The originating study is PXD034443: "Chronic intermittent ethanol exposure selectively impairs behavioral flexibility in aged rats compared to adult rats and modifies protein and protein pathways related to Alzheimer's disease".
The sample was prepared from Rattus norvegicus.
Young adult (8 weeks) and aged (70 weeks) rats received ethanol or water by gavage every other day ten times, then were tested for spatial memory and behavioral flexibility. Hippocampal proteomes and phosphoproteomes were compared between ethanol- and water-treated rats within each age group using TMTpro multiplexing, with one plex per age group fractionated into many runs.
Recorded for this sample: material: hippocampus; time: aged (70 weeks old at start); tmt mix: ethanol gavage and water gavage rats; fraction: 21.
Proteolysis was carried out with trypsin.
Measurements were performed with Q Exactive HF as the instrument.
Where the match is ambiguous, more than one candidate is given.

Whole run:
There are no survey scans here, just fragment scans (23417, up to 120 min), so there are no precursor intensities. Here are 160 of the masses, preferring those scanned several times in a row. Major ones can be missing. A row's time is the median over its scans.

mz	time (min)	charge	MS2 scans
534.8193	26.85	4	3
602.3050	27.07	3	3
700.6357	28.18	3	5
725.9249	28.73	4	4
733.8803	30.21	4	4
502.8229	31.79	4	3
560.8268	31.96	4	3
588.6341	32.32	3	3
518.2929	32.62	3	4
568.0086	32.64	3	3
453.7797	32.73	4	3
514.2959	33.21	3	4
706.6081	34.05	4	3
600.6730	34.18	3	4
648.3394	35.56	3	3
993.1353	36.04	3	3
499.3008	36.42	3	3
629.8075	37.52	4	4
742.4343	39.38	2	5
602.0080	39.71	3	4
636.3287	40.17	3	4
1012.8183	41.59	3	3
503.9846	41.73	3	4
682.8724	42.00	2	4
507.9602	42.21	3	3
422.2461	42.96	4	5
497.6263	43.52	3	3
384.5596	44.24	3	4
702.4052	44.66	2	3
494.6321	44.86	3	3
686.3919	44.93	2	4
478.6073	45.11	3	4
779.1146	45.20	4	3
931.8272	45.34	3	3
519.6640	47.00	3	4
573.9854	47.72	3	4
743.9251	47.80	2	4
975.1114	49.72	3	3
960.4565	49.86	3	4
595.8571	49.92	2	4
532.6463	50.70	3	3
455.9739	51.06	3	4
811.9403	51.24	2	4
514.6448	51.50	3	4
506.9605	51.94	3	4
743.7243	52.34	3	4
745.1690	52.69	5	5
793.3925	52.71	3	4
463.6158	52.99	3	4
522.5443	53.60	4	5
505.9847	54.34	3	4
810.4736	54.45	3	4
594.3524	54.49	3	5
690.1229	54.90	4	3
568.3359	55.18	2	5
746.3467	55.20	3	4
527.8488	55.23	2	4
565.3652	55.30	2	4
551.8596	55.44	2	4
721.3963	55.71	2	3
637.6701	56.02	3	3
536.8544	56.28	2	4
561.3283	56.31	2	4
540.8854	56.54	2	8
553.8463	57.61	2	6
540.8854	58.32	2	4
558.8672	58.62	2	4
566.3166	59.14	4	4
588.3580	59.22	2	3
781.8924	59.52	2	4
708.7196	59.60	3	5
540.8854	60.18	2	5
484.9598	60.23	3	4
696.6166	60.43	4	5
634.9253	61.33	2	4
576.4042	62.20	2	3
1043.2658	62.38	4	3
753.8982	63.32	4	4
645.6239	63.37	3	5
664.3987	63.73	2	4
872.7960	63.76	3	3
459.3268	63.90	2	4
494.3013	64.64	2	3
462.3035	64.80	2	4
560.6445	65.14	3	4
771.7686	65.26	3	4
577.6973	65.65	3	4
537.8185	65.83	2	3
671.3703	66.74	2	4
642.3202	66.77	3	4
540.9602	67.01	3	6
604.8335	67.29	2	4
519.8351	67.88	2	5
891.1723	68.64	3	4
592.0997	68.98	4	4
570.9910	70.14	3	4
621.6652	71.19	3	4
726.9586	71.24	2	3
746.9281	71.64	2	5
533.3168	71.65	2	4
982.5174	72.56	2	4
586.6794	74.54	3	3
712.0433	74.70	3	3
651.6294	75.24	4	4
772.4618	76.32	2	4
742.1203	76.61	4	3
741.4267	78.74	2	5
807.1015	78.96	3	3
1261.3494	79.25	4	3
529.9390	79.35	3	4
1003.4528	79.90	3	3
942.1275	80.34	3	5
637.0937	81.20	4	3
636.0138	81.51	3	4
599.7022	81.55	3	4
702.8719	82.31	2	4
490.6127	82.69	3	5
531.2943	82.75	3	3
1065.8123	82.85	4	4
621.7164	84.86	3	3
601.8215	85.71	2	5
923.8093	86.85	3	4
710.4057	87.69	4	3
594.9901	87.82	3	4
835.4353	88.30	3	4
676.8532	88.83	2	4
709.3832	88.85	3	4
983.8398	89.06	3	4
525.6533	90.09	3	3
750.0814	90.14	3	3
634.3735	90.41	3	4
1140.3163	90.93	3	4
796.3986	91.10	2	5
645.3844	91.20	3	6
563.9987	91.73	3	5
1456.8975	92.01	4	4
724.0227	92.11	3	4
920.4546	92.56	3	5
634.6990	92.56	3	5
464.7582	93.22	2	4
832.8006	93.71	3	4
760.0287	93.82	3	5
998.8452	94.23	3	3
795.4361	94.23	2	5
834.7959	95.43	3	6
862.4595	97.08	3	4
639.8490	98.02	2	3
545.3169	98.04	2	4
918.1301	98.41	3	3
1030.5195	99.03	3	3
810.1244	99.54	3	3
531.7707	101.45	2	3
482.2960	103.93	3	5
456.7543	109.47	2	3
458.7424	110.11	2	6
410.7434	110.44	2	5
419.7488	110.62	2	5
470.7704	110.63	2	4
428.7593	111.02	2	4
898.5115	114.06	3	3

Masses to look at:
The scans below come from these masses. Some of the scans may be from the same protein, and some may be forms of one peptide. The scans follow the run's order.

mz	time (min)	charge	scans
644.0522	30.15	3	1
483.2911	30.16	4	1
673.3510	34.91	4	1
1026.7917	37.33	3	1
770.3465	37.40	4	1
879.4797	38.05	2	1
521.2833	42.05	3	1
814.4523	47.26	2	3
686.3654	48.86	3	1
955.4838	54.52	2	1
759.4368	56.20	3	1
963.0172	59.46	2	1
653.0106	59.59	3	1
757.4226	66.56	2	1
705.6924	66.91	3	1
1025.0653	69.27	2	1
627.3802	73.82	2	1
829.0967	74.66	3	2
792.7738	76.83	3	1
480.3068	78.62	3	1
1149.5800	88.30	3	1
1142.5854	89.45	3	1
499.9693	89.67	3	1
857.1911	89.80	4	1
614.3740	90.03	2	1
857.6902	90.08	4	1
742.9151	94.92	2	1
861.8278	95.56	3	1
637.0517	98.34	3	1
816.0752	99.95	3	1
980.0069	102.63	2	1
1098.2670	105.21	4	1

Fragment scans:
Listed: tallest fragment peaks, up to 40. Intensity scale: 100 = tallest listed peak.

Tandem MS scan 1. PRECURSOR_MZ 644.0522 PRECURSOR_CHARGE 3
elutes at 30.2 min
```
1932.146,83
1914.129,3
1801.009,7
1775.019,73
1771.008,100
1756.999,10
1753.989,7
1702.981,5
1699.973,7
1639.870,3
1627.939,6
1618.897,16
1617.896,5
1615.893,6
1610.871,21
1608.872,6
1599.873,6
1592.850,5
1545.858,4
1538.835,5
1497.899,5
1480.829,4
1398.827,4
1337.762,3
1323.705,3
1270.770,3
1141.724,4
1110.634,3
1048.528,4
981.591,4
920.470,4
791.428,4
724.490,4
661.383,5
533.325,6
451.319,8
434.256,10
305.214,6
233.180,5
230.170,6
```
Identified fragments: 451.319 y1 +K(+304.21); 434.256 b1 +(+304.21)-E; 533.325 b2 +V; 661.383 b3 +Q; 305.214 tag ion
Likeliest peptide: (+304.21)-EVQEEQK(+304.21)K(+304.21)
Est. probability: 0.90
Alternatives: none found

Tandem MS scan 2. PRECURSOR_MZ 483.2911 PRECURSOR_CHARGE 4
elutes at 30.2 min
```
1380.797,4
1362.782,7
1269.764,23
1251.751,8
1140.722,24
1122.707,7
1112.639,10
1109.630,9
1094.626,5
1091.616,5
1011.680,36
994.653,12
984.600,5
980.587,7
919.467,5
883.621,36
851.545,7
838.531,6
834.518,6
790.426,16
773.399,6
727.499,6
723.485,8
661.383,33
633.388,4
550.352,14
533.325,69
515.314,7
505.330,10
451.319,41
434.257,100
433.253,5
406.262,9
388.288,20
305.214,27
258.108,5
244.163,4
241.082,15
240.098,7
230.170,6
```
Same neutral mass as scan 1, in a different charge state and at about the same time. Recurring here: that scan's b1, b2, b3 and y1.
Identified fragments: 451.319 y1 +K(+304.21); 883.621 y2 +K(+304.21); 1011.680 y3 +Q; 1140.722 y4 +E; 1269.764 y5 +E; 434.257 b1 +(+304.21)-E; 533.325 b2 +V; 661.383 b3 +Q; 790.426 b4 +E; 919.467 b5 +E; 994.653 y3-17; 1122.707 y4-18; 1251.751 y5-18; 1380.797 y6-17; 515.314 b2-18; 773.399 b4-17; 406.262 a1; 505.330 a2; 633.388 a3; 240.098 QE-18 internal; 258.108 QE internal; 305.214 tag ion
Likeliest peptide: (+304.21)-EVQEEQK(+304.21)K(+304.21)
Est. probability: 0.99
Alternatives: none found

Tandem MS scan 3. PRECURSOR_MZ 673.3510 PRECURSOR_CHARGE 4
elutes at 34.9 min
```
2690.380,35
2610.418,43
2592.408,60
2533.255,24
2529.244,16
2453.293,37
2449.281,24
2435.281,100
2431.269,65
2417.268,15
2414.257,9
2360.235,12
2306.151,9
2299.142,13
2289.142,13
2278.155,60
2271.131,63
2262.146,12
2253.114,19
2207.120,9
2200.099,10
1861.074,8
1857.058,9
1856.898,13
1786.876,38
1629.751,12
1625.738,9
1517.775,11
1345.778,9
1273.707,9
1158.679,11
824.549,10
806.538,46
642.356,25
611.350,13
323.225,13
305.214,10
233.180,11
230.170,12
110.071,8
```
Identified fragments: 611.350 y2 +C(+57.02)K(+304.21); 1158.679 y4 +K(+304.21)D; 1273.707 y5 +D; 1517.775 y7 +ED; 1786.876 y10 +PGD; 806.538 b2-98; 2690.380 precursor; 305.214 tag ion
Likeliest peptide: (+304.21)-K(+304.21)S(+79.97)PGDEDDK(+304.21)DC(+57.02)K(+304.21)
Est. probability: 0.70
Alternatives: none found

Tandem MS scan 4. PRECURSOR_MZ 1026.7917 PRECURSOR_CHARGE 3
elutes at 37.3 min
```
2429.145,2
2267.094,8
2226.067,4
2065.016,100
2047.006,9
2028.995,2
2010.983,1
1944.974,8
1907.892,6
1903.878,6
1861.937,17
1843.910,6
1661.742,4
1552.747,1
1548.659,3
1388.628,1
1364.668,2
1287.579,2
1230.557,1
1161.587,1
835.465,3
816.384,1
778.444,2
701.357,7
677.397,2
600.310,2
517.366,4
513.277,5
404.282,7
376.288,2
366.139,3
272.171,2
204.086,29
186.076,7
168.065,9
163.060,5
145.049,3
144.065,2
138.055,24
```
Identified fragments: 272.171 y2 +PR; 513.277 y5 +PGS; 600.310 y6 +S; 701.357 y7 +T; 816.384 y8 +D; 404.282 b1 +(+304.21)-V; 517.366 b2 +I; 677.397 b3 +C(+57.02); 778.444 b4 +T; 835.465 b5 +G; 1161.587 b8 +PND; 376.288 a1; 138.055 ox HexNAc fragment; 144.065 ox HexNAc fragment; 168.065 ox HexNAc-2H2O; 186.076 ox HexNAc-H2O; 204.086 ox HexNAc; 366.139 ox HexHexNAc; 1861.937 Y0; 2065.016 Y1
Likeliest peptide: (+304.21)-VIC(+57.02)TGPN(+1216.42)DTSPGSPR
Est. probability: 0.90
Alternatives: none found

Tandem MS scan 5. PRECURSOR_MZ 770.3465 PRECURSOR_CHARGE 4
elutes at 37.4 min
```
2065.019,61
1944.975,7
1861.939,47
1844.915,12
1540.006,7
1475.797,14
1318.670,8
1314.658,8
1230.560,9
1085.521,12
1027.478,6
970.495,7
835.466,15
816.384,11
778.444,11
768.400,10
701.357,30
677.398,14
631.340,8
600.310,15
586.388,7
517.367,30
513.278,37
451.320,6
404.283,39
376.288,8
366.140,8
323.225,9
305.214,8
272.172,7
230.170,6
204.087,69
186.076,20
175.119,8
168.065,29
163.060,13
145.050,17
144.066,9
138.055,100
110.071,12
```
Identified fragments: 175.119 y1 +R; 272.172 y2 +P; 513.278 y5 +PGS; 600.310 y6 +S; 701.357 y7 +T; 816.384 y8 +D; 1027.478 y10 +PN; 404.283 b1 +(+304.21)-V; 517.367 b2 +I; 677.398 b3 +C(+57.02); 778.444 b4 +T; 835.466 b5 +G; 376.288 a1; 138.055 ox HexNAc fragment; 144.066 ox HexNAc fragment; 168.065 ox HexNAc-2H2O; 186.076 ox HexNAc-H2O; 204.087 ox HexNAc; 366.140 ox HexHexNAc; 1861.939 Y0; 2065.019 Y1; 305.214 tag ion
Likeliest peptide: (+304.21)-VIC(+57.02)TGPN(+1216.42)DTSPGSPR
Est. probability: 0.90
Alternatives: none found

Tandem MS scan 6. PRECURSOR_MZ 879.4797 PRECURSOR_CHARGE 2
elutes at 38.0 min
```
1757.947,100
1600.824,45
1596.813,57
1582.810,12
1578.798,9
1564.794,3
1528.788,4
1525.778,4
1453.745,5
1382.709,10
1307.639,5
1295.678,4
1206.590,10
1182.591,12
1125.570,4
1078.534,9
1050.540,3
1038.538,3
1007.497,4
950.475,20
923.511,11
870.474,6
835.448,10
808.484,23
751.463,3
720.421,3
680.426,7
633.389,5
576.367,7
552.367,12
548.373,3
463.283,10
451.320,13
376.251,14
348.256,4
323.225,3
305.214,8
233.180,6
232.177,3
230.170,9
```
Identified fragments: 451.320 y1 +K(+304.21); 552.367 y2 +T; 680.426 y3 +Q; 751.463 y4 +A; 808.484 y5 +G; 923.511 y6 +D; 1038.538 y7 +D; 1125.570 y8 +S; 1182.591 y9 +G; 1295.678 y10 +L; 1382.709 y11 +S; 376.251 b1 +(+304.21)-A; 463.283 b2 +S; 576.367 b3 +L; 633.389 b4 +G; 720.421 b5 +S; 835.448 b6 +D; 950.475 b7 +D; 1007.497 b8 +G; 1078.534 b9 +A; 1206.590 b10 +Q; 1307.639 b11 +T; 348.256 a1; 548.373 a3; 1050.540 a9; 870.474 precursor-18^2; 1757.947 precursor; 305.214 tag ion
Likeliest peptide: (+304.21)-ASLGSDDGAQTK(+304.21)
Est. probability: 0.99
Alternatives: none found

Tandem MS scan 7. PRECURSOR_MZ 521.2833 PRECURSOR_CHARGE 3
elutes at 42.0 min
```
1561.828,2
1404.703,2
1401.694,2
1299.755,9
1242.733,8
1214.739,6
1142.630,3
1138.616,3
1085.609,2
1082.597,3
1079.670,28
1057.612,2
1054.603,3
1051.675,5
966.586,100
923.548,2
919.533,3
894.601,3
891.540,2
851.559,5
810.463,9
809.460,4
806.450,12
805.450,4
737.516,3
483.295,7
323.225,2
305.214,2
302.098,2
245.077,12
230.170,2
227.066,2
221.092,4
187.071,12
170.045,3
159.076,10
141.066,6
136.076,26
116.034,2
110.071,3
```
Identified fragments: 737.516 b1 +(+304.21)-K(+304.21); 851.559 b2 +N; 966.586 b3 +D; 1079.670 b4 +I; 1242.733 b5 +Y; 1299.755 b6 +G; 116.034 y1-18; 245.077 y2-18; 302.098 y3-18; 1051.675 a4; 1214.739 a5; 1561.828 precursor; 159.076 GE-28 internal; 187.071 GE internal; 221.092 YG internal; 136.076 Imm-Y; 305.214 tag ion
Likeliest peptide: (+304.21)-K(+304.21)NDIYGED
Est. probability: 0.99
Alternatives: none found

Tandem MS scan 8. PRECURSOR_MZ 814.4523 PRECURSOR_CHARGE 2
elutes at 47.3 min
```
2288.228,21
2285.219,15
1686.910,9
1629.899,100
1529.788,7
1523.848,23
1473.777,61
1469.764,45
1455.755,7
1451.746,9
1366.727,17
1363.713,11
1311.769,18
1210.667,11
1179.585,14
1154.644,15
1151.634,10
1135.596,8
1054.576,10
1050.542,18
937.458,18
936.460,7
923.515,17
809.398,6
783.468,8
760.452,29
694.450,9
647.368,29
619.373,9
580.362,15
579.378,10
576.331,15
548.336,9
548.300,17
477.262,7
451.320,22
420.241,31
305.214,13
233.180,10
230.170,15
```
Identified fragments: 451.320 y1 +K(+304.21); 580.362 y2 +E; 1151.634 y7; 420.241 b1 +(+304.21)-D; 477.262 b2 +G; 576.331 b3 +V; 548.336 a3; 305.214 tag ion
Likeliest peptide: (+304.21)-DGVC(+57.02)AQIEK(+304.21)
Est. probability: 0.95
Alternatives: none found

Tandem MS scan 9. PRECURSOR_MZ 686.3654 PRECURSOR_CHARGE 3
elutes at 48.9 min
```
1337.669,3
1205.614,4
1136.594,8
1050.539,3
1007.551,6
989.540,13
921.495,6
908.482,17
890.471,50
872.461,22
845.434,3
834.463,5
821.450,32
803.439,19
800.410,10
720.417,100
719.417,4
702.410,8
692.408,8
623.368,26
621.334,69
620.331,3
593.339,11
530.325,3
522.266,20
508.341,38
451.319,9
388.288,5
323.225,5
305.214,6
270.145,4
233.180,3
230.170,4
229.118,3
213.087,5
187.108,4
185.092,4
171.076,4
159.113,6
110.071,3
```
Identified fragments: 451.319 y1 +K(+304.21); 508.341 y2 +G; 623.368 y3 +D; 834.463 y5 +NP; 921.495 y6 +S; 1050.539 y7 +E; 522.266 b2 +(+304.21)-GC(+57.02); 621.334 b3 +V; 821.450 b5 +VT; 908.482 b6 +S; 1007.551 b7 +V; 1136.594 b8 +E; 1337.669 b10 +SN; 702.410 y4-18; 803.439 b5-18; 890.471 b6-18; 989.540 b7-18; 1205.614 b9-18; 593.339 a3; 159.113 SV-28 internal; 185.092 PD-28 internal; 187.108 SV internal; 213.087 PD internal; 229.118 VE internal; 305.214 tag ion
Likeliest peptide: (+304.21)-GC(+57.02)VVTSVESNPDGK(+304.21)
Est. probability: 0.99
Alternatives: none found

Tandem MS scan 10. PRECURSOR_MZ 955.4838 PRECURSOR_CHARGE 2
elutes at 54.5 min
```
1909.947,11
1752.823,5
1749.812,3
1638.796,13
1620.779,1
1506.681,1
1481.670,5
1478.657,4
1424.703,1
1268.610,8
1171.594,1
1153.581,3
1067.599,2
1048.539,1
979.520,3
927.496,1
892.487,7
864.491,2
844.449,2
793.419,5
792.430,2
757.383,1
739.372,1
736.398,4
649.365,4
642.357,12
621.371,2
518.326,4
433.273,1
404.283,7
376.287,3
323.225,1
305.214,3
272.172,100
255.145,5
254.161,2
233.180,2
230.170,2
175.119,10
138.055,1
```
Identified fragments: 175.119 y1 +R; 272.172 y2 +P; 642.357 y6; 757.383 y7 +N(+0.98); 1506.681 y15; 404.283 b1 +(+304.21)-V; 518.326 b2 +N; 649.365 b3 +M; 736.398 b4 +S; 793.419 b5 +G; 892.487 b6 +V; 979.520 b7 +S; 1153.581 b9 +SS; 1268.610 b10 +N(+0.98); 1424.703 b12 +GV; 1638.796 b14 +VD; 254.161 y2-18; 255.145 y2-17; 739.372 y7-18; 1048.539 b8-18; 1620.779 b14-18; 376.287 a1; 621.371 a3; 864.491 a6; 305.214 tag ion
Likeliest peptide: (+304.21)-VNMSGVSSSN(+0.98)GVVDPR
Est. probability: 0.99
Alternatives: none found

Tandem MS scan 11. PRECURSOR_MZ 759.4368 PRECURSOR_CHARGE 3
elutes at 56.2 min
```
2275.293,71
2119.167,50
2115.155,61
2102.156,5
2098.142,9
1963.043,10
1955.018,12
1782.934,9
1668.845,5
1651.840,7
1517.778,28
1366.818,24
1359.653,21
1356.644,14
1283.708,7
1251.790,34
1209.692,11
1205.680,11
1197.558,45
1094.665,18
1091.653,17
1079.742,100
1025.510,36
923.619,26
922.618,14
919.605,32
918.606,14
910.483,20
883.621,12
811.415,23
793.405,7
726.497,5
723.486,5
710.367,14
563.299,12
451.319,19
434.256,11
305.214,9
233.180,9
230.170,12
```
Identified fragments: 451.319 y1 +K(+304.21); 883.621 y2 +K(+304.21); 1079.742 y4 +PV; 1251.790 y6 +GD; 1366.818 y7 +N(+0.98); 434.256 b1 +(+304.21)-E; 563.299 b2 +E; 710.367 b3 +F; 811.415 b4 +T; 910.483 b5 +V; 1025.510 b6 +N(+0.98); 1197.558 b8 +GD; 793.405 b4-18; 305.214 tag ion
Likeliest peptide: (+304.21)-EEFTVN(+0.98)GDPVK(+304.21)K(+304.21)
Est. probability: 0.99
Alternatives: none found

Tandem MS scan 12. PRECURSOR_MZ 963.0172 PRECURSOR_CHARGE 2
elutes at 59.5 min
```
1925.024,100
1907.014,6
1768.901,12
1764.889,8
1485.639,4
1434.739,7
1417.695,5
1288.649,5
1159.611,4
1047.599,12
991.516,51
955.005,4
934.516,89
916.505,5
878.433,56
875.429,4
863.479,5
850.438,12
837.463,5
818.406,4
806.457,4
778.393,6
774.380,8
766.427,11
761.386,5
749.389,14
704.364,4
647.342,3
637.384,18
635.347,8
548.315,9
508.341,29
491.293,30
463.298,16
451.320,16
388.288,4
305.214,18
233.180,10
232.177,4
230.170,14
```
Identified fragments: 451.320 y1 +K(+304.21); 508.341 y2 +G; 637.384 y3 +E; 766.427 y4 +E; 837.463 y5 +A; 934.516 y6 +P; 1047.599 y7 +L; 1434.739 y11; 491.293 b1 +(+304.21)-W; 548.315 b2 +G; 635.347 b3 +S; 749.389 b4 +N; 878.433 b5 +E; 991.516 b6 +L; 1159.611 b8 +PA; 1288.649 b9 +E; 1417.695 b10 +E; 916.505 y6-18; 463.298 a1; 850.438 a5; 1925.024 precursor; 305.214 tag ion
Likeliest peptide: (+304.21)-WGSNELPAEEGK(+304.21)
Est. probability: 0.99
Alternatives: none found

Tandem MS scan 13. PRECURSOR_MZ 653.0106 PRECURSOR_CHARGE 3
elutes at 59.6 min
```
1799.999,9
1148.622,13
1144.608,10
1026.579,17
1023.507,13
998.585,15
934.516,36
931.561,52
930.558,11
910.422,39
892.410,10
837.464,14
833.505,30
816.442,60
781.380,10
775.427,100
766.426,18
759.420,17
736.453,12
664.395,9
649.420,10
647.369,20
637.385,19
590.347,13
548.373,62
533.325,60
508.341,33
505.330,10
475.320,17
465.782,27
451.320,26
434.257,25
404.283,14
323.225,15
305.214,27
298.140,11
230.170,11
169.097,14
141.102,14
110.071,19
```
Relative to scan 12, the neutral mass is about 31.99 Da heavier. Shared peaks include scan 12's y1, y2, y3, y4, y5 and y6. Shifted by that mass: that scan's b4 to 781.380, b5 to 910.422, b6 to 1023.507.
Identified fragments: 451.320 y1 +K(+304.21); 508.341 y2 +G; 637.385 y3 +E; 766.426 y4 +E; 837.464 y5 +A; 934.516 y6 +P; 781.380 b4; 910.422 b5 +E; 1023.507 b6 +L; 892.410 b5-18; 298.140 PAE internal; 305.214 tag ion
Likeliest peptide: (+304.21)-W(+31.99)GSNELPAEEGK(+304.21)
Est. probability: 0.85
Alternatives: none found

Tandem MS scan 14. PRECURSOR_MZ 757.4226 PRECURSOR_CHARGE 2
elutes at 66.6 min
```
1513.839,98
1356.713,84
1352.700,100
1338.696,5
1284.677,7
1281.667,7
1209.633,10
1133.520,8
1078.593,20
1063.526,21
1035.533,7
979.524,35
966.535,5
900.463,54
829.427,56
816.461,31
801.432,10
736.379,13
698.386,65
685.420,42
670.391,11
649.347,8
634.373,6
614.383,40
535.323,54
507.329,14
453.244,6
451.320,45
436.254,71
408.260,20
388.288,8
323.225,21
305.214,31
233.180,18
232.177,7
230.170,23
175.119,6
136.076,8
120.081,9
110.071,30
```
Identified fragments: 451.320 y1 +K(+304.21); 614.383 y2 +Y; 685.420 y3 +A; 816.461 y4 +M; 979.524 y5 +Y; 1078.593 y6 +V; 436.254 b1 +(+304.21)-M; 535.323 b2 +V; 698.386 b3 +Y; 829.427 b4 +M; 900.463 b5 +A; 1063.526 b6 +Y; 408.260 a1; 507.329 a2; 670.391 a3; 801.432 a4; 1035.533 a6; 1513.839 precursor; 136.076 Imm-Y; 305.214 tag ion
Likeliest peptide: (+304.21)-MVYMAYK(+304.21)
Est. probability: 0.99
Alternatives: none found

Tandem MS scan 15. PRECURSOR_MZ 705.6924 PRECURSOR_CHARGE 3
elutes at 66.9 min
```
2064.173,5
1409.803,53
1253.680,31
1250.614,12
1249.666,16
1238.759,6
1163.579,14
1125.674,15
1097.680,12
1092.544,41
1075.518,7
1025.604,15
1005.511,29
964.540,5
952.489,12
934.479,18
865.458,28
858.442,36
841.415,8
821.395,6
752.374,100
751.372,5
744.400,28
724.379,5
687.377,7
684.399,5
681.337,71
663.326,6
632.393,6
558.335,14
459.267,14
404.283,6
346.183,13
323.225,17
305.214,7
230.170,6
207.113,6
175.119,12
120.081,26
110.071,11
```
Identified fragments: 175.119 y1 +R; 346.183 y3 +GN; 459.267 y4 +L; 558.335 y5 +V; 687.377 y6 +E; 744.400 y7 +G; 858.442 y8 +N; 1005.511 y9 +F; 1092.544 y10 +S; 1163.579 y11 +A; 1250.614 y12 +S; 681.337 b4; 752.374 b5 +A; 865.458 b6 +L; 952.489 b7 +S; 841.415 y8-17; 1075.518 y10-17; 663.326 b4-18; 934.479 b7-18; 724.379 a5; 120.081 Imm-F; 305.214 tag ion
Likeliest peptide: (+304.21)-SSSDALSASFNGEVLGNR
Est. probability: 0.99
Alternatives: none found

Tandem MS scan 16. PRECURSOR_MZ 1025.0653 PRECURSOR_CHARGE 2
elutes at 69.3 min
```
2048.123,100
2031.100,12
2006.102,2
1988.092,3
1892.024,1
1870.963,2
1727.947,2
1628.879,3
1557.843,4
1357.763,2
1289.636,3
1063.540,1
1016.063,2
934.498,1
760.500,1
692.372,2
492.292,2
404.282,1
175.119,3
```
Identified fragments: 175.119 y1 +R; 492.292 y4 +AVF; 692.372 y6 +AE; 934.498 y8 +LE; 1063.540 y9 +E; 1289.636 y11 +PE; 404.282 b1 +(+304.21)-V; 760.500 b4 +LSR; 1357.763 b9; 1557.843 b11 +AE; 1628.879 b12 +A; 1727.947 b13 +V; 1016.063 precursor-18^2
Likeliest peptide: (+304.21)-VLSRPEELEAEAVFR
Est. probability: 0.99
Alternatives: none found

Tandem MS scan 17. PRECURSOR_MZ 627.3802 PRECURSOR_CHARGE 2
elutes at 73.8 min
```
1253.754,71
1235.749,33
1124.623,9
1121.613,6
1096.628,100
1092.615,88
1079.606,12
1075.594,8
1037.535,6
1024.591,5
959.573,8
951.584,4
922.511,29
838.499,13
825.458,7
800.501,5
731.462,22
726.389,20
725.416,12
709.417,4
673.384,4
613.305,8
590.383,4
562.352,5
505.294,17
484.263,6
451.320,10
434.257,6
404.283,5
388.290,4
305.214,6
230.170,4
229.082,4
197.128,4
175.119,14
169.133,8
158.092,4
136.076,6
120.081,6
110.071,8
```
Identified fragments: 175.119 y1 +R; 562.352 b3 +(+304.21)-GLS; 725.416 b4 +Y; 838.499 b5 +L; 951.584 b6 +L; 158.092 y1-17; 1253.754 precursor; 136.076 Imm-Y; 305.214 tag ion
Likeliest peptide: (+304.21)-GLSYLLAGR
Est. probability: 0.90
Alternatives: none found

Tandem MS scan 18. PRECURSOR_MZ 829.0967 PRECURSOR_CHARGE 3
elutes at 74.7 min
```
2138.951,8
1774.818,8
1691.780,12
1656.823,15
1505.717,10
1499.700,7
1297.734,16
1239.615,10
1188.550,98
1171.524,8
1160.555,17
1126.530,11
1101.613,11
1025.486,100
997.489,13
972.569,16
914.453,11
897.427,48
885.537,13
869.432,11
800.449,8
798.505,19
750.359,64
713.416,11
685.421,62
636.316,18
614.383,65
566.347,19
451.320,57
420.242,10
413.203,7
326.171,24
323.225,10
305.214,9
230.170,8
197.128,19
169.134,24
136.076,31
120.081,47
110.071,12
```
Identified fragments: 451.320 y1 +K(+304.21); 614.383 y2 +Y; 685.421 y3 +A; 798.505 y4 +L; 885.537 y5 +S; 972.569 y6 +S; 1101.613 y7 +E; 1297.734 y9 +PV; 420.242 b1 +(+304.21)-D; 636.316 b3 +SE; 750.359 b4 +N; 897.427 b5 +F; 1025.486 b6 +Q; 1188.550 b7 +Y; 1171.524 b7-17; 869.432 a5; 997.489 a6; 1160.555 a7; 169.134 PV-28 internal; 197.128 PV internal; 326.171 PVE internal; 413.203 PVES internal; 120.081 Imm-F; 136.076 Imm-Y; 305.214 tag ion
Likeliest peptide: (+304.21)-DSENFQYPVESSLAYK(+304.21)
Est. probability: 0.99
Alternatives: none found

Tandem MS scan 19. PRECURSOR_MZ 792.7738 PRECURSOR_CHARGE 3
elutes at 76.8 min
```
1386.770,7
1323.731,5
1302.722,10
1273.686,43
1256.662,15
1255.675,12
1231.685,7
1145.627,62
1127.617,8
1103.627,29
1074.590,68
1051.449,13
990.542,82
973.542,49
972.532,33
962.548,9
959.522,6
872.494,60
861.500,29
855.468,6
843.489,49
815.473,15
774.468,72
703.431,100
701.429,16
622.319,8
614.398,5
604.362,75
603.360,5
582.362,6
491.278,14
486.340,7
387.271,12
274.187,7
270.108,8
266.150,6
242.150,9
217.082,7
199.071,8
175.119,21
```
Identified fragments: 175.119 y1 +R; 274.187 y2 +V; 387.271 y3 +L; 486.340 y4 +V; 614.398 y5 +Q; 701.429 y6 +S; 815.473 y7 +N; 872.494 y8 +G; 973.542 y9 +T; 1074.590 y10 +T; 1145.627 y11 +A; 1273.686 y12 +Q; 1386.770 y13 +I; 491.278 b2 +(+304.21)-GE; 604.362 b3 +L; 703.431 b4 +V; 774.468 b5 +A; 861.500 b6 +S; 990.542 b7 +E; 1103.627 b8 +I; 1231.685 b9 +Q; 1302.722 b10 +A; 855.468 y8-17; 1127.617 y11-18; 1255.675 y12-18; 1256.662 y12-17; 843.489 b6-18; 972.532 b7-18; 962.548 a7; 199.071 SE-18 internal; 217.082 SE internal; 242.150 IQ internal
Likeliest peptide: (+304.21)-GELVASEIQATTGNSQVLVR
Est. probability: 0.99
Alternatives: none found

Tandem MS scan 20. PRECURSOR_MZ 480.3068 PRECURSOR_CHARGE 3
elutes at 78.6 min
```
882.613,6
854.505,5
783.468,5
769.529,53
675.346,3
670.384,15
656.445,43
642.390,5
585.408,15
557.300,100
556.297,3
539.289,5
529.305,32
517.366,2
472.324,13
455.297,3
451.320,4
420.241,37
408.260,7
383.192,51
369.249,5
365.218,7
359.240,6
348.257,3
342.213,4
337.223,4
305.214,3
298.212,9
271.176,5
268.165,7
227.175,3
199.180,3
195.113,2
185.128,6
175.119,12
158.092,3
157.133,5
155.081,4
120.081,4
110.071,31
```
Identified fragments: 175.119 y1 +R; 359.240 y3 +AL; 472.324 y4 +L; 585.408 y5 +I; 656.445 y6 +A; 769.529 y7 +L; 882.613 y8 +I; 420.241 b1 +(+304.21)-D; 557.300 b2 +H; 670.384 b3 +I; 783.468 b4 +L; 854.505 b5 +A; 158.092 y1-17; 271.176 y2-17; 342.213 y3-17; 455.297 y4-17; 539.289 b2-18; 529.305 a2; 642.390 a3; 157.133 LA-28 internal; 185.128 LA internal; 199.180 IL-28 internal; 227.175 IL internal; 298.212 ILA internal; 369.249 AILA internal; 110.071 Imm-H; 305.214 tag ion
Likeliest peptide: (+304.21)-DHILAILALR
Est. probability: 0.99
Alternatives: none found

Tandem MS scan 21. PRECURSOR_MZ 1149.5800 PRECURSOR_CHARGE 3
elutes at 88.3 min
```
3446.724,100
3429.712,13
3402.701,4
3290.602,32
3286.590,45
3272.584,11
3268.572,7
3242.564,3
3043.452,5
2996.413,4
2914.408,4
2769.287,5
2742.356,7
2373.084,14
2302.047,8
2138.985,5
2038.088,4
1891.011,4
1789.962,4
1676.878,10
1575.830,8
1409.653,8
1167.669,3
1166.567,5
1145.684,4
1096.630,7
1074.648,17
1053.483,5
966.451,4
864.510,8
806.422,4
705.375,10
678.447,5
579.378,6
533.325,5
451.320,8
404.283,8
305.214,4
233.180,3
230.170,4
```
Identified fragments: none made
Likeliest peptide: not identified

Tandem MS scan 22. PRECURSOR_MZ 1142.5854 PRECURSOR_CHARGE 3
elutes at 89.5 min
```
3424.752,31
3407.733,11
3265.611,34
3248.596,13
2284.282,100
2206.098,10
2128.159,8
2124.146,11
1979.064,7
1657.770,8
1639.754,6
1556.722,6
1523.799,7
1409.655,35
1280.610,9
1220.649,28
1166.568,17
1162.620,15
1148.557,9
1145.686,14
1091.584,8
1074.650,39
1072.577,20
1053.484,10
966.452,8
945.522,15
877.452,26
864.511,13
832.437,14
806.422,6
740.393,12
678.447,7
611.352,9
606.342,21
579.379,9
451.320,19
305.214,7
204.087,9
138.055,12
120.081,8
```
Identified fragments: 451.320 y1 +K(+304.21); 579.379 y2 +Q; 678.447 y3 +V; 864.511 y5 +GE; 1074.650 y7 +PI; 1145.686 y8 +A; 806.422 b5; 966.452 b6 +C(+57.02); 1053.484 b7 +S; 1166.568 b8 +L; 1280.610 b9 +N; 1409.655 b10 +E; 1556.722 b11 +F; 1657.770 b12 +T; 1148.557 b8-18; 1639.754 b12-18; 3424.752 precursor; 120.081 Imm-F; 305.214 tag ion
Likeliest peptide: (+304.21)-VEGDTC(+57.02)SLNEFTITGSTYAPIGEVQK(+304.21) with an M+1 precursor
Est. probability: 0.99
Alternatives: none found

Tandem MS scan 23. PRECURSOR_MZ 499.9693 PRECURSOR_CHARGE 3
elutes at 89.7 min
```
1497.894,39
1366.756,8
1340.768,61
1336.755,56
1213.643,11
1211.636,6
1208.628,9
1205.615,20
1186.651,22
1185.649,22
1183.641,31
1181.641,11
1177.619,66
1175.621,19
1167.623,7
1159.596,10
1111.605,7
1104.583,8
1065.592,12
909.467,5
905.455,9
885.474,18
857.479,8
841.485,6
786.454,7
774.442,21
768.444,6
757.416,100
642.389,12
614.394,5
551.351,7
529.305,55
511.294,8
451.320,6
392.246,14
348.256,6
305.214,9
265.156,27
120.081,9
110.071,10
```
Identified fragments: none made
Likeliest peptide: none found

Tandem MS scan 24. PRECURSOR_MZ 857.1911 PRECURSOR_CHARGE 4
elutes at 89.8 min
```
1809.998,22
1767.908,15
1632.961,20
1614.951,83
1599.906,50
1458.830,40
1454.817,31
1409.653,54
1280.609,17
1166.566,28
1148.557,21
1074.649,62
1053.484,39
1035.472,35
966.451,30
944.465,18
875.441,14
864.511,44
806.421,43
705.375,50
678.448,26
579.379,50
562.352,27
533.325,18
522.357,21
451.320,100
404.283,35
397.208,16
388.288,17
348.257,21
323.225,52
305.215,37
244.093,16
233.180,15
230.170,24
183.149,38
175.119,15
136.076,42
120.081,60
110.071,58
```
Identified fragments: 451.320 y1 +K(+304.21); 579.379 y2 +Q; 678.448 y3 +V; 864.511 y5 +GE; 1074.649 y7 +PI; 404.283 b1 +(+304.21)-V; 533.325 b2 +E; 705.375 b4 +GD; 806.421 b5 +T; 966.451 b6 +C(+57.02); 1053.484 b7 +S; 1166.566 b8 +L; 1280.609 b9 +N; 1409.653 b10 +E; 1035.472 b7-18; 1148.557 b8-18; 562.352 a3; 244.093 NE internal; 397.208 PIGE internal; 120.081 Imm-F; 136.076 Imm-Y; 305.215 tag ion
Likeliest peptide: (+304.21)-VEGDTC(+57.02)SLNEFTITGSTYAPIGEVQK(+304.21) with an M+1 precursor
Est. probability: 0.99
Alternatives: none found

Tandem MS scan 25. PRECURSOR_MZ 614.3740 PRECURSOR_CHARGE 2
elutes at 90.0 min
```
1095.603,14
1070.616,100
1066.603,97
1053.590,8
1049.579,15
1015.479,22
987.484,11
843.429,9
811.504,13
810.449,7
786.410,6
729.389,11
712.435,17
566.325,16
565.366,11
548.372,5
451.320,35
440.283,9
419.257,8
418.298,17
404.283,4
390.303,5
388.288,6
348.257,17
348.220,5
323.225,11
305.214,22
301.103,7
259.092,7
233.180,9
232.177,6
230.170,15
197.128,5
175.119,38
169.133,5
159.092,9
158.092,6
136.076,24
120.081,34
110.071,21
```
Identified fragments: 175.119 y1 +R; 810.449 y6; 418.298 b1 +(+304.21)-L; 565.366 b2 +F; 712.435 b3 +F; 811.504 b4 +V; 158.092 y1-17; 390.303 a1; 120.081 Imm-F; 305.214 tag ion
Likeliest peptide: (+304.21)-LFFVLER
Est. probability: 0.95
Alternatives: none found

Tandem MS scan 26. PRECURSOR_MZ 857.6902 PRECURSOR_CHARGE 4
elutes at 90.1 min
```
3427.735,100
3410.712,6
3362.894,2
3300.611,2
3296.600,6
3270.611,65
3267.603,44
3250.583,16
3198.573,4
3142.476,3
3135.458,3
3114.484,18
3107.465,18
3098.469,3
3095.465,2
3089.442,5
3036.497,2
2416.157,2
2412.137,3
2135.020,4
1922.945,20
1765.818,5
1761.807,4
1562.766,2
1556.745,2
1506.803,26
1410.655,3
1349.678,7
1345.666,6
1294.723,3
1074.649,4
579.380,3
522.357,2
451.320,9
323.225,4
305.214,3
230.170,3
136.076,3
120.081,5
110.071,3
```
Identified fragments: 451.320 y1 +K(+304.21); 579.380 y2 +Q; 1074.649 y7; 1410.655 b10; 120.081 Imm-F; 136.076 Imm-Y; 305.214 tag ion
Likeliest peptide: (+304.21)-VEGDTC(+57.02)SLN(+0.98)EFTITGSTYAPIGEVQK(+304.21) with an M+2 precursor
Est. probability: 0.55
Alternatives: none found

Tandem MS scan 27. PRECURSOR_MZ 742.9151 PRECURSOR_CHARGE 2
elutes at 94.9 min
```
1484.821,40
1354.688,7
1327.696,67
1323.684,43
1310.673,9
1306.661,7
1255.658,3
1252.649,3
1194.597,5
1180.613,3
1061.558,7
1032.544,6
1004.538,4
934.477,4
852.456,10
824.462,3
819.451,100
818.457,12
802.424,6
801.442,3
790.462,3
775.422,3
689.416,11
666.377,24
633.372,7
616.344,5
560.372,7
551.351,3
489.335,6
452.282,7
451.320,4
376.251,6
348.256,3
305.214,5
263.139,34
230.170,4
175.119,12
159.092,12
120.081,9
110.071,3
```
Identified fragments: 175.119 y1 +R; 633.372 y5; 819.451 y6 +W; 934.477 y7 +D; 452.282 b1 +(+304.21)-F; 551.351 b2 +V; 666.377 b3 +D; 852.456 b4 +W; 616.344 y5-17; 801.442 y6-18; 802.424 y6-17; 1032.544 b6-18; 824.462 a4; 1484.821 precursor; 120.081 Imm-F; 159.092 Imm-W; 305.214 tag ion
Likeliest peptide: (+304.21)-FVDWPTFLR
Est. probability: 0.99
Alternatives: none found

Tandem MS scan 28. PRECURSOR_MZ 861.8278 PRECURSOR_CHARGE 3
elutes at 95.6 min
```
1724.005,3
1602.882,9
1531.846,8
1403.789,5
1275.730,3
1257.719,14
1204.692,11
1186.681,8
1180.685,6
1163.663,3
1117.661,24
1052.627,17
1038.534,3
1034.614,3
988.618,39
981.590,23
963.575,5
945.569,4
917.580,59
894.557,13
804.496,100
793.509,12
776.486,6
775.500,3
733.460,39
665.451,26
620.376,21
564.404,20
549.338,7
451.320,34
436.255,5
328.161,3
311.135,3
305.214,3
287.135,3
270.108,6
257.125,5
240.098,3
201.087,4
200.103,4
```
Identified fragments: 451.320 y1 +K(+304.21); 564.404 y2 +L; 665.451 y3 +T; 793.509 y4 +Q; 894.557 y5 +T; 981.590 y6 +S; 1052.627 y7 +A; 1180.685 y8 +Q; 436.255 b1 +(+304.21)-M; 549.338 b2 +L; 620.376 b3 +A; 733.460 b4 +L; 804.496 b5 +A; 917.580 b6 +L; 988.618 b7 +A; 1117.661 b8 +E; 1204.692 b9 +S; 1275.730 b10 +A; 1403.789 b11 +Q; 1531.846 b12 +Q; 1602.882 b13 +A; 775.500 y4-18; 776.486 y4-17; 963.575 y6-18; 1034.614 y7-18; 1163.663 y8-17; 1186.681 b9-18; 1257.719 b10-18; 200.103 AQ internal; 201.087 AE internal; 257.125 QQ internal; 287.135 SAQ internal; 328.161 AQQ internal; 305.214 tag ion
Likeliest peptide: (+304.21)-MLALALAESAQQASTQTLK(+304.21)
Est. probability: 0.99
Alternatives: none found

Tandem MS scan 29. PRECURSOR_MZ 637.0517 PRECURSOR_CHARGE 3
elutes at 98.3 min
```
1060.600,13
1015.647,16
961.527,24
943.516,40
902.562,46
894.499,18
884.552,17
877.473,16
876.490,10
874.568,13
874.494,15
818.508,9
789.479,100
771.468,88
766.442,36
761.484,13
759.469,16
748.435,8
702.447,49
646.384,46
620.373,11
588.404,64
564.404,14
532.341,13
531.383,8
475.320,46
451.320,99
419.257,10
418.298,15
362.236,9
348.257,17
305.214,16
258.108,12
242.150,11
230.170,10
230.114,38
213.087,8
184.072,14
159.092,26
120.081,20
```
Identified fragments: 451.320 y1 +K(+304.21); 766.442 y3 +EW; 894.499 y4 +Q; 362.236 b1 +(+304.21)-G; 475.320 b2 +I; 588.404 b3 +I; 702.447 b4 +N; 789.479 b5 +S; 902.562 b6 +L; 1015.647 b7 +L; 620.373 y2-17; 748.435 y3-18; 876.490 y4-18; 877.473 y4-17; 771.468 b5-18; 884.552 b6-18; 761.484 a5; 874.568 a6; 230.114 QE-28 internal; 242.150 LQ internal; 258.108 QE internal; 159.092 Imm-W; 305.214 tag ion
Likeliest peptide: (+304.21)-GIINSLLQEWK(+304.21)
Est. probability: 0.99
Alternatives: none found

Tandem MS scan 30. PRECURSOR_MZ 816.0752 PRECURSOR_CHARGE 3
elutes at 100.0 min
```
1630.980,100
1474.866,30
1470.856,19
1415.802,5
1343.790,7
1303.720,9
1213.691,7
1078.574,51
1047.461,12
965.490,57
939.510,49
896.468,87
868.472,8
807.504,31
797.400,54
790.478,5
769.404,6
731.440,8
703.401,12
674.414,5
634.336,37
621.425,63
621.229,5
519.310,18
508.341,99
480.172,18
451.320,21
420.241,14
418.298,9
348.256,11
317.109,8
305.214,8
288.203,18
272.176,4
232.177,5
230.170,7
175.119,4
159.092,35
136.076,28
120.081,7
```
Identified fragments: 451.320 y1 +K(+304.21); 508.341 y2 +G; 621.425 y3 +L; 807.504 y4 +W; 420.241 b1 +(+304.21)-D; 519.310 b2 +V; 634.336 b3 +D; 797.400 b4 +Y; 896.468 b5 +V; 1047.461 b6 +C(+47.98); 790.478 y4-17; 769.404 a4; 868.472 a5; 317.109 SDN internal; 480.172 SDNY internal; 136.076 Imm-Y; 159.092 Imm-W; 305.214 tag ion
Likeliest peptide: (+304.21)-DVDYVC(+47.98)ISDNYWLGK(+304.21)
Est. probability: 0.90
Alternatives: none found

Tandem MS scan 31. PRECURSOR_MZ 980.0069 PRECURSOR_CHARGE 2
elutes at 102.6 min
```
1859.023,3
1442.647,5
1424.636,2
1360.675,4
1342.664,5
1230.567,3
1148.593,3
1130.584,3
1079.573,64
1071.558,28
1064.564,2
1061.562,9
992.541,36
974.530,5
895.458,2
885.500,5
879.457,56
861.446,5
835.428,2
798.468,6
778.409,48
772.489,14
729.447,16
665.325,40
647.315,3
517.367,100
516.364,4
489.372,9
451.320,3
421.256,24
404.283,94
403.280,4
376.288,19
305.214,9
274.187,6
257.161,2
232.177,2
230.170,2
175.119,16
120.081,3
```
Identified fragments: 175.119 y1 +R; 274.187 y2 +V; 421.256 y3 +F; 665.325 y5 +ED; 778.409 y6 +L; 879.457 y7 +T; 992.541 y8 +L; 1079.573 y9 +S; 1230.567 y10 +C(+47.98); 1442.647 y12 +PD; 404.283 b1 +(+304.21)-V; 517.367 b2 +I; 729.447 b4 +PD; 257.161 y2-17; 647.315 y5-18; 861.446 y7-18; 974.530 y8-18; 1061.562 y9-18; 1424.636 y12-18; 376.288 a1; 489.372 a2; 120.081 Imm-F; 305.214 tag ion
Likeliest peptide: (+304.21)-VIPDC(+47.98)SLTLEDFVR
Est. probability: 0.90
Alternatives: none found

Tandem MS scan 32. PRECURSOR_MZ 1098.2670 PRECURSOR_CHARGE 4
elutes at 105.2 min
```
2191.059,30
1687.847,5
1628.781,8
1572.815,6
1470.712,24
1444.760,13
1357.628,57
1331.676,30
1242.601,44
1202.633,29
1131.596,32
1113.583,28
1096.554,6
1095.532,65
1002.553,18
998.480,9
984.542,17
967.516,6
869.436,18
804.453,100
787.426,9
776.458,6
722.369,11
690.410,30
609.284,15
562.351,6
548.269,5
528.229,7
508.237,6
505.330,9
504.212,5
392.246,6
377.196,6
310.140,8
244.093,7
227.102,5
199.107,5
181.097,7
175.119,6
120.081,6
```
Identified fragments: 175.119 y1 +R; 377.196 y3 +MA; 508.237 y4 +M; 609.284 y5 +T; 722.369 y6 +L; 869.436 y7 +F; 998.480 y8 +E; 1095.532 y9 +P; 548.269 y9^2; 1242.601 y10 +F; 1357.628 y11 +D; 1470.712 y12 +I; 1628.781 y14 +GT; 392.246 b1 +(+304.21)-S; 505.330 b2 +L; 562.351 b3 +G; 690.410 b4 +Q; 804.453 b5 +N; 1002.553 b7 +PT; 1131.596 b8 +E; 1202.633 b9 +A; 1331.676 b10 +E; 1444.760 b11 +L; 1572.815 b12 +Q; 1687.847 b13 +D; 2191.059 b17; 787.426 b5-17; 984.542 b7-18; 1113.583 b8-18; 776.458 a5; 181.097 PT-18 internal; 199.107 PT internal; 227.102 PE internal; 244.093 QD internal; 504.212 LQDM(+15.99) internal; 528.229 PTEAE internal; 120.081 Imm-F
Likeliest peptide: (+304.21)-SLGQNPTEAELQDM(+15.99)INEVDADGNGTIDFPEFLTMMAR
Est. probability: 0.99
Alternatives: none found

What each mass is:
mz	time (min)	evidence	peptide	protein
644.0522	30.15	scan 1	(+304.21)-EVQEEQK(+304.21)K(+304.21)	Nqo1
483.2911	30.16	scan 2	(+304.21)-EVQEEQK(+304.21)K(+304.21)	Nqo1
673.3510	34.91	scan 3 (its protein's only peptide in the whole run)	(+304.21)-K(+304.21)S(+79.97)PGDEDDK(+304.21)DC(+57.02)K(+304.21) (uncertain)	Hdgfl3, if the peptide is right (rests on one peptide)
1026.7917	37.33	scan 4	(+304.21)-VIC(+57.02)TGPN(+1216.42)DTSPGSPR	Grin1
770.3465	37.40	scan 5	(+304.21)-VIC(+57.02)TGPN(+1216.42)DTSPGSPR	Grin1
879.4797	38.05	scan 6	(+304.21)-ASLGSDDGAQTK(+304.21)	Adcy9
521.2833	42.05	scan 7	(+304.21)-K(+304.21)NDIYGED	Gdi2
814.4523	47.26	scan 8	(+304.21)-DGVC(+57.02)AQIEK(+304.21)	Camkv
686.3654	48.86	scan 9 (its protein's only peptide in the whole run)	(+304.21)-GC(+57.02)VVTSVESNPDGK(+304.21)	Plek (rests on one peptide)
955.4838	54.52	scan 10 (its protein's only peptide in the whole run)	(+304.21)-VNMSGVSSSN(+0.98)GVVDPR	Ube2v1l1 (rests on one peptide)
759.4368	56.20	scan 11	(+304.21)-EEFTVN(+0.98)GDPVK(+304.21)K(+304.21)	Grin1
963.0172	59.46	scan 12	(+304.21)-WGSNELPAEEGK(+304.21)	Atp2a2
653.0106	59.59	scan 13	(+304.21)-W(+31.99)GSNELPAEEGK(+304.21)	Atp2a2
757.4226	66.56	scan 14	(+304.21)-MVYMAYK(+304.21)	Dpysl3
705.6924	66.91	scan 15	(+304.21)-SSSDALSASFNGEVLGNR	Arhgap32
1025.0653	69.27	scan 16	(+304.21)-VLSRPEELEAEAVFR	Dpysl3
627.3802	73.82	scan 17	(+304.21)-GLSYLLAGR	Pex16
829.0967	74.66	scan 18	(+304.21)-DSENFQYPVESSLAYK(+304.21)	Nqo1
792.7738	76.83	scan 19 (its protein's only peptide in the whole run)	(+304.21)-GELVASEIQATTGNSQVLVR	Rdh11 (rests on one peptide)
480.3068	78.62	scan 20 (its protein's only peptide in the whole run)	(+304.21)-DHILAILALR	Exoc3l4 (rests on one peptide)
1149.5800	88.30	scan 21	unassigned	-
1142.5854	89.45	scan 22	(+304.21)-VEGDTC(+57.02)SLNEFTITGSTYAPIGEVQK(+304.21) with an M+1 precursor	Atp2a2
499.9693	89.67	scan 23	unassigned	-
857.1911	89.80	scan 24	(+304.21)-VEGDTC(+57.02)SLNEFTITGSTYAPIGEVQK(+304.21) with an M+1 precursor	Atp2a2
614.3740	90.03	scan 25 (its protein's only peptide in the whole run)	(+304.21)-LFFVLER	Rspo3 (rests on one peptide)
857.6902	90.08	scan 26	(+304.21)-VEGDTC(+57.02)SLN(+0.98)EFTITGSTYAPIGEVQK(+304.21) with an M+2 precursor (uncertain)	Atp2a2, if the peptide is right
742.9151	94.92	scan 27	(+304.21)-FVDWPTFLR	Phf24
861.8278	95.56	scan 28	(+304.21)-MLALALAESAQQASTQTLK(+304.21)	Arhgap32
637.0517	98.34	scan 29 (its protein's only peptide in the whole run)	(+304.21)-GIINSLLQEWK(+304.21)	Hectd2 (rests on one peptide)
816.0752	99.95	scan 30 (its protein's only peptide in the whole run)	(+304.21)-DVDYVC(+47.98)ISDNYWLGK(+304.21)	Cndp2 (rests on one peptide)
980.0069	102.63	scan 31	(+304.21)-VIPDC(+47.98)SLTLEDFVR	Phf24
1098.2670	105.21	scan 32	(+304.21)-SLGQNPTEAELQDM(+15.99)INEVDADGNGTIDFPEFLTMMAR	Calm1

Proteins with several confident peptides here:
- Scans 1, 2 and 18: 2 peptides of NAD(P)H dehydrogenase [quinone] 1 (Nqo1, P05982). These scans cover residues 62-77 and 242-249 of its 274 residues.
- Scans 4, 5 and 11: 2 peptides of Glutamate receptor ionotropic, NMDA 1 (Grin1, P35439). These scans cover residues 422-448 of its 938 residues.
- Scans 12, 13, 22 and 24: 2 peptides of Sarcoplasmic/endoplasmic reticulum calcium ATPase 2 (Atp2a2, P11507). These scans cover residues 36-47 and 372-397 of its 1043 residues. Scan 26 may belong here too.
- Scans 14 and 16: 2 peptides of Dihydropyrimidinase-related protein 3 (Dpysl3, Q62952). These scans cover residues 165-171 and 224-238 of its 570 residues.
- Scans 15 and 28: 2 peptides of Rho GTPase activating protein 32 (Arhgap32, A0ABK0LN08). These scans cover residues 755-772 and 1067-1085 of its 2112 residues.
- Scans 27 and 31: 2 peptides of PHD finger protein 24 (Phf24, A0A8I6GMB9). These scans cover residues 212-225 and 370-378 of its 400 residues.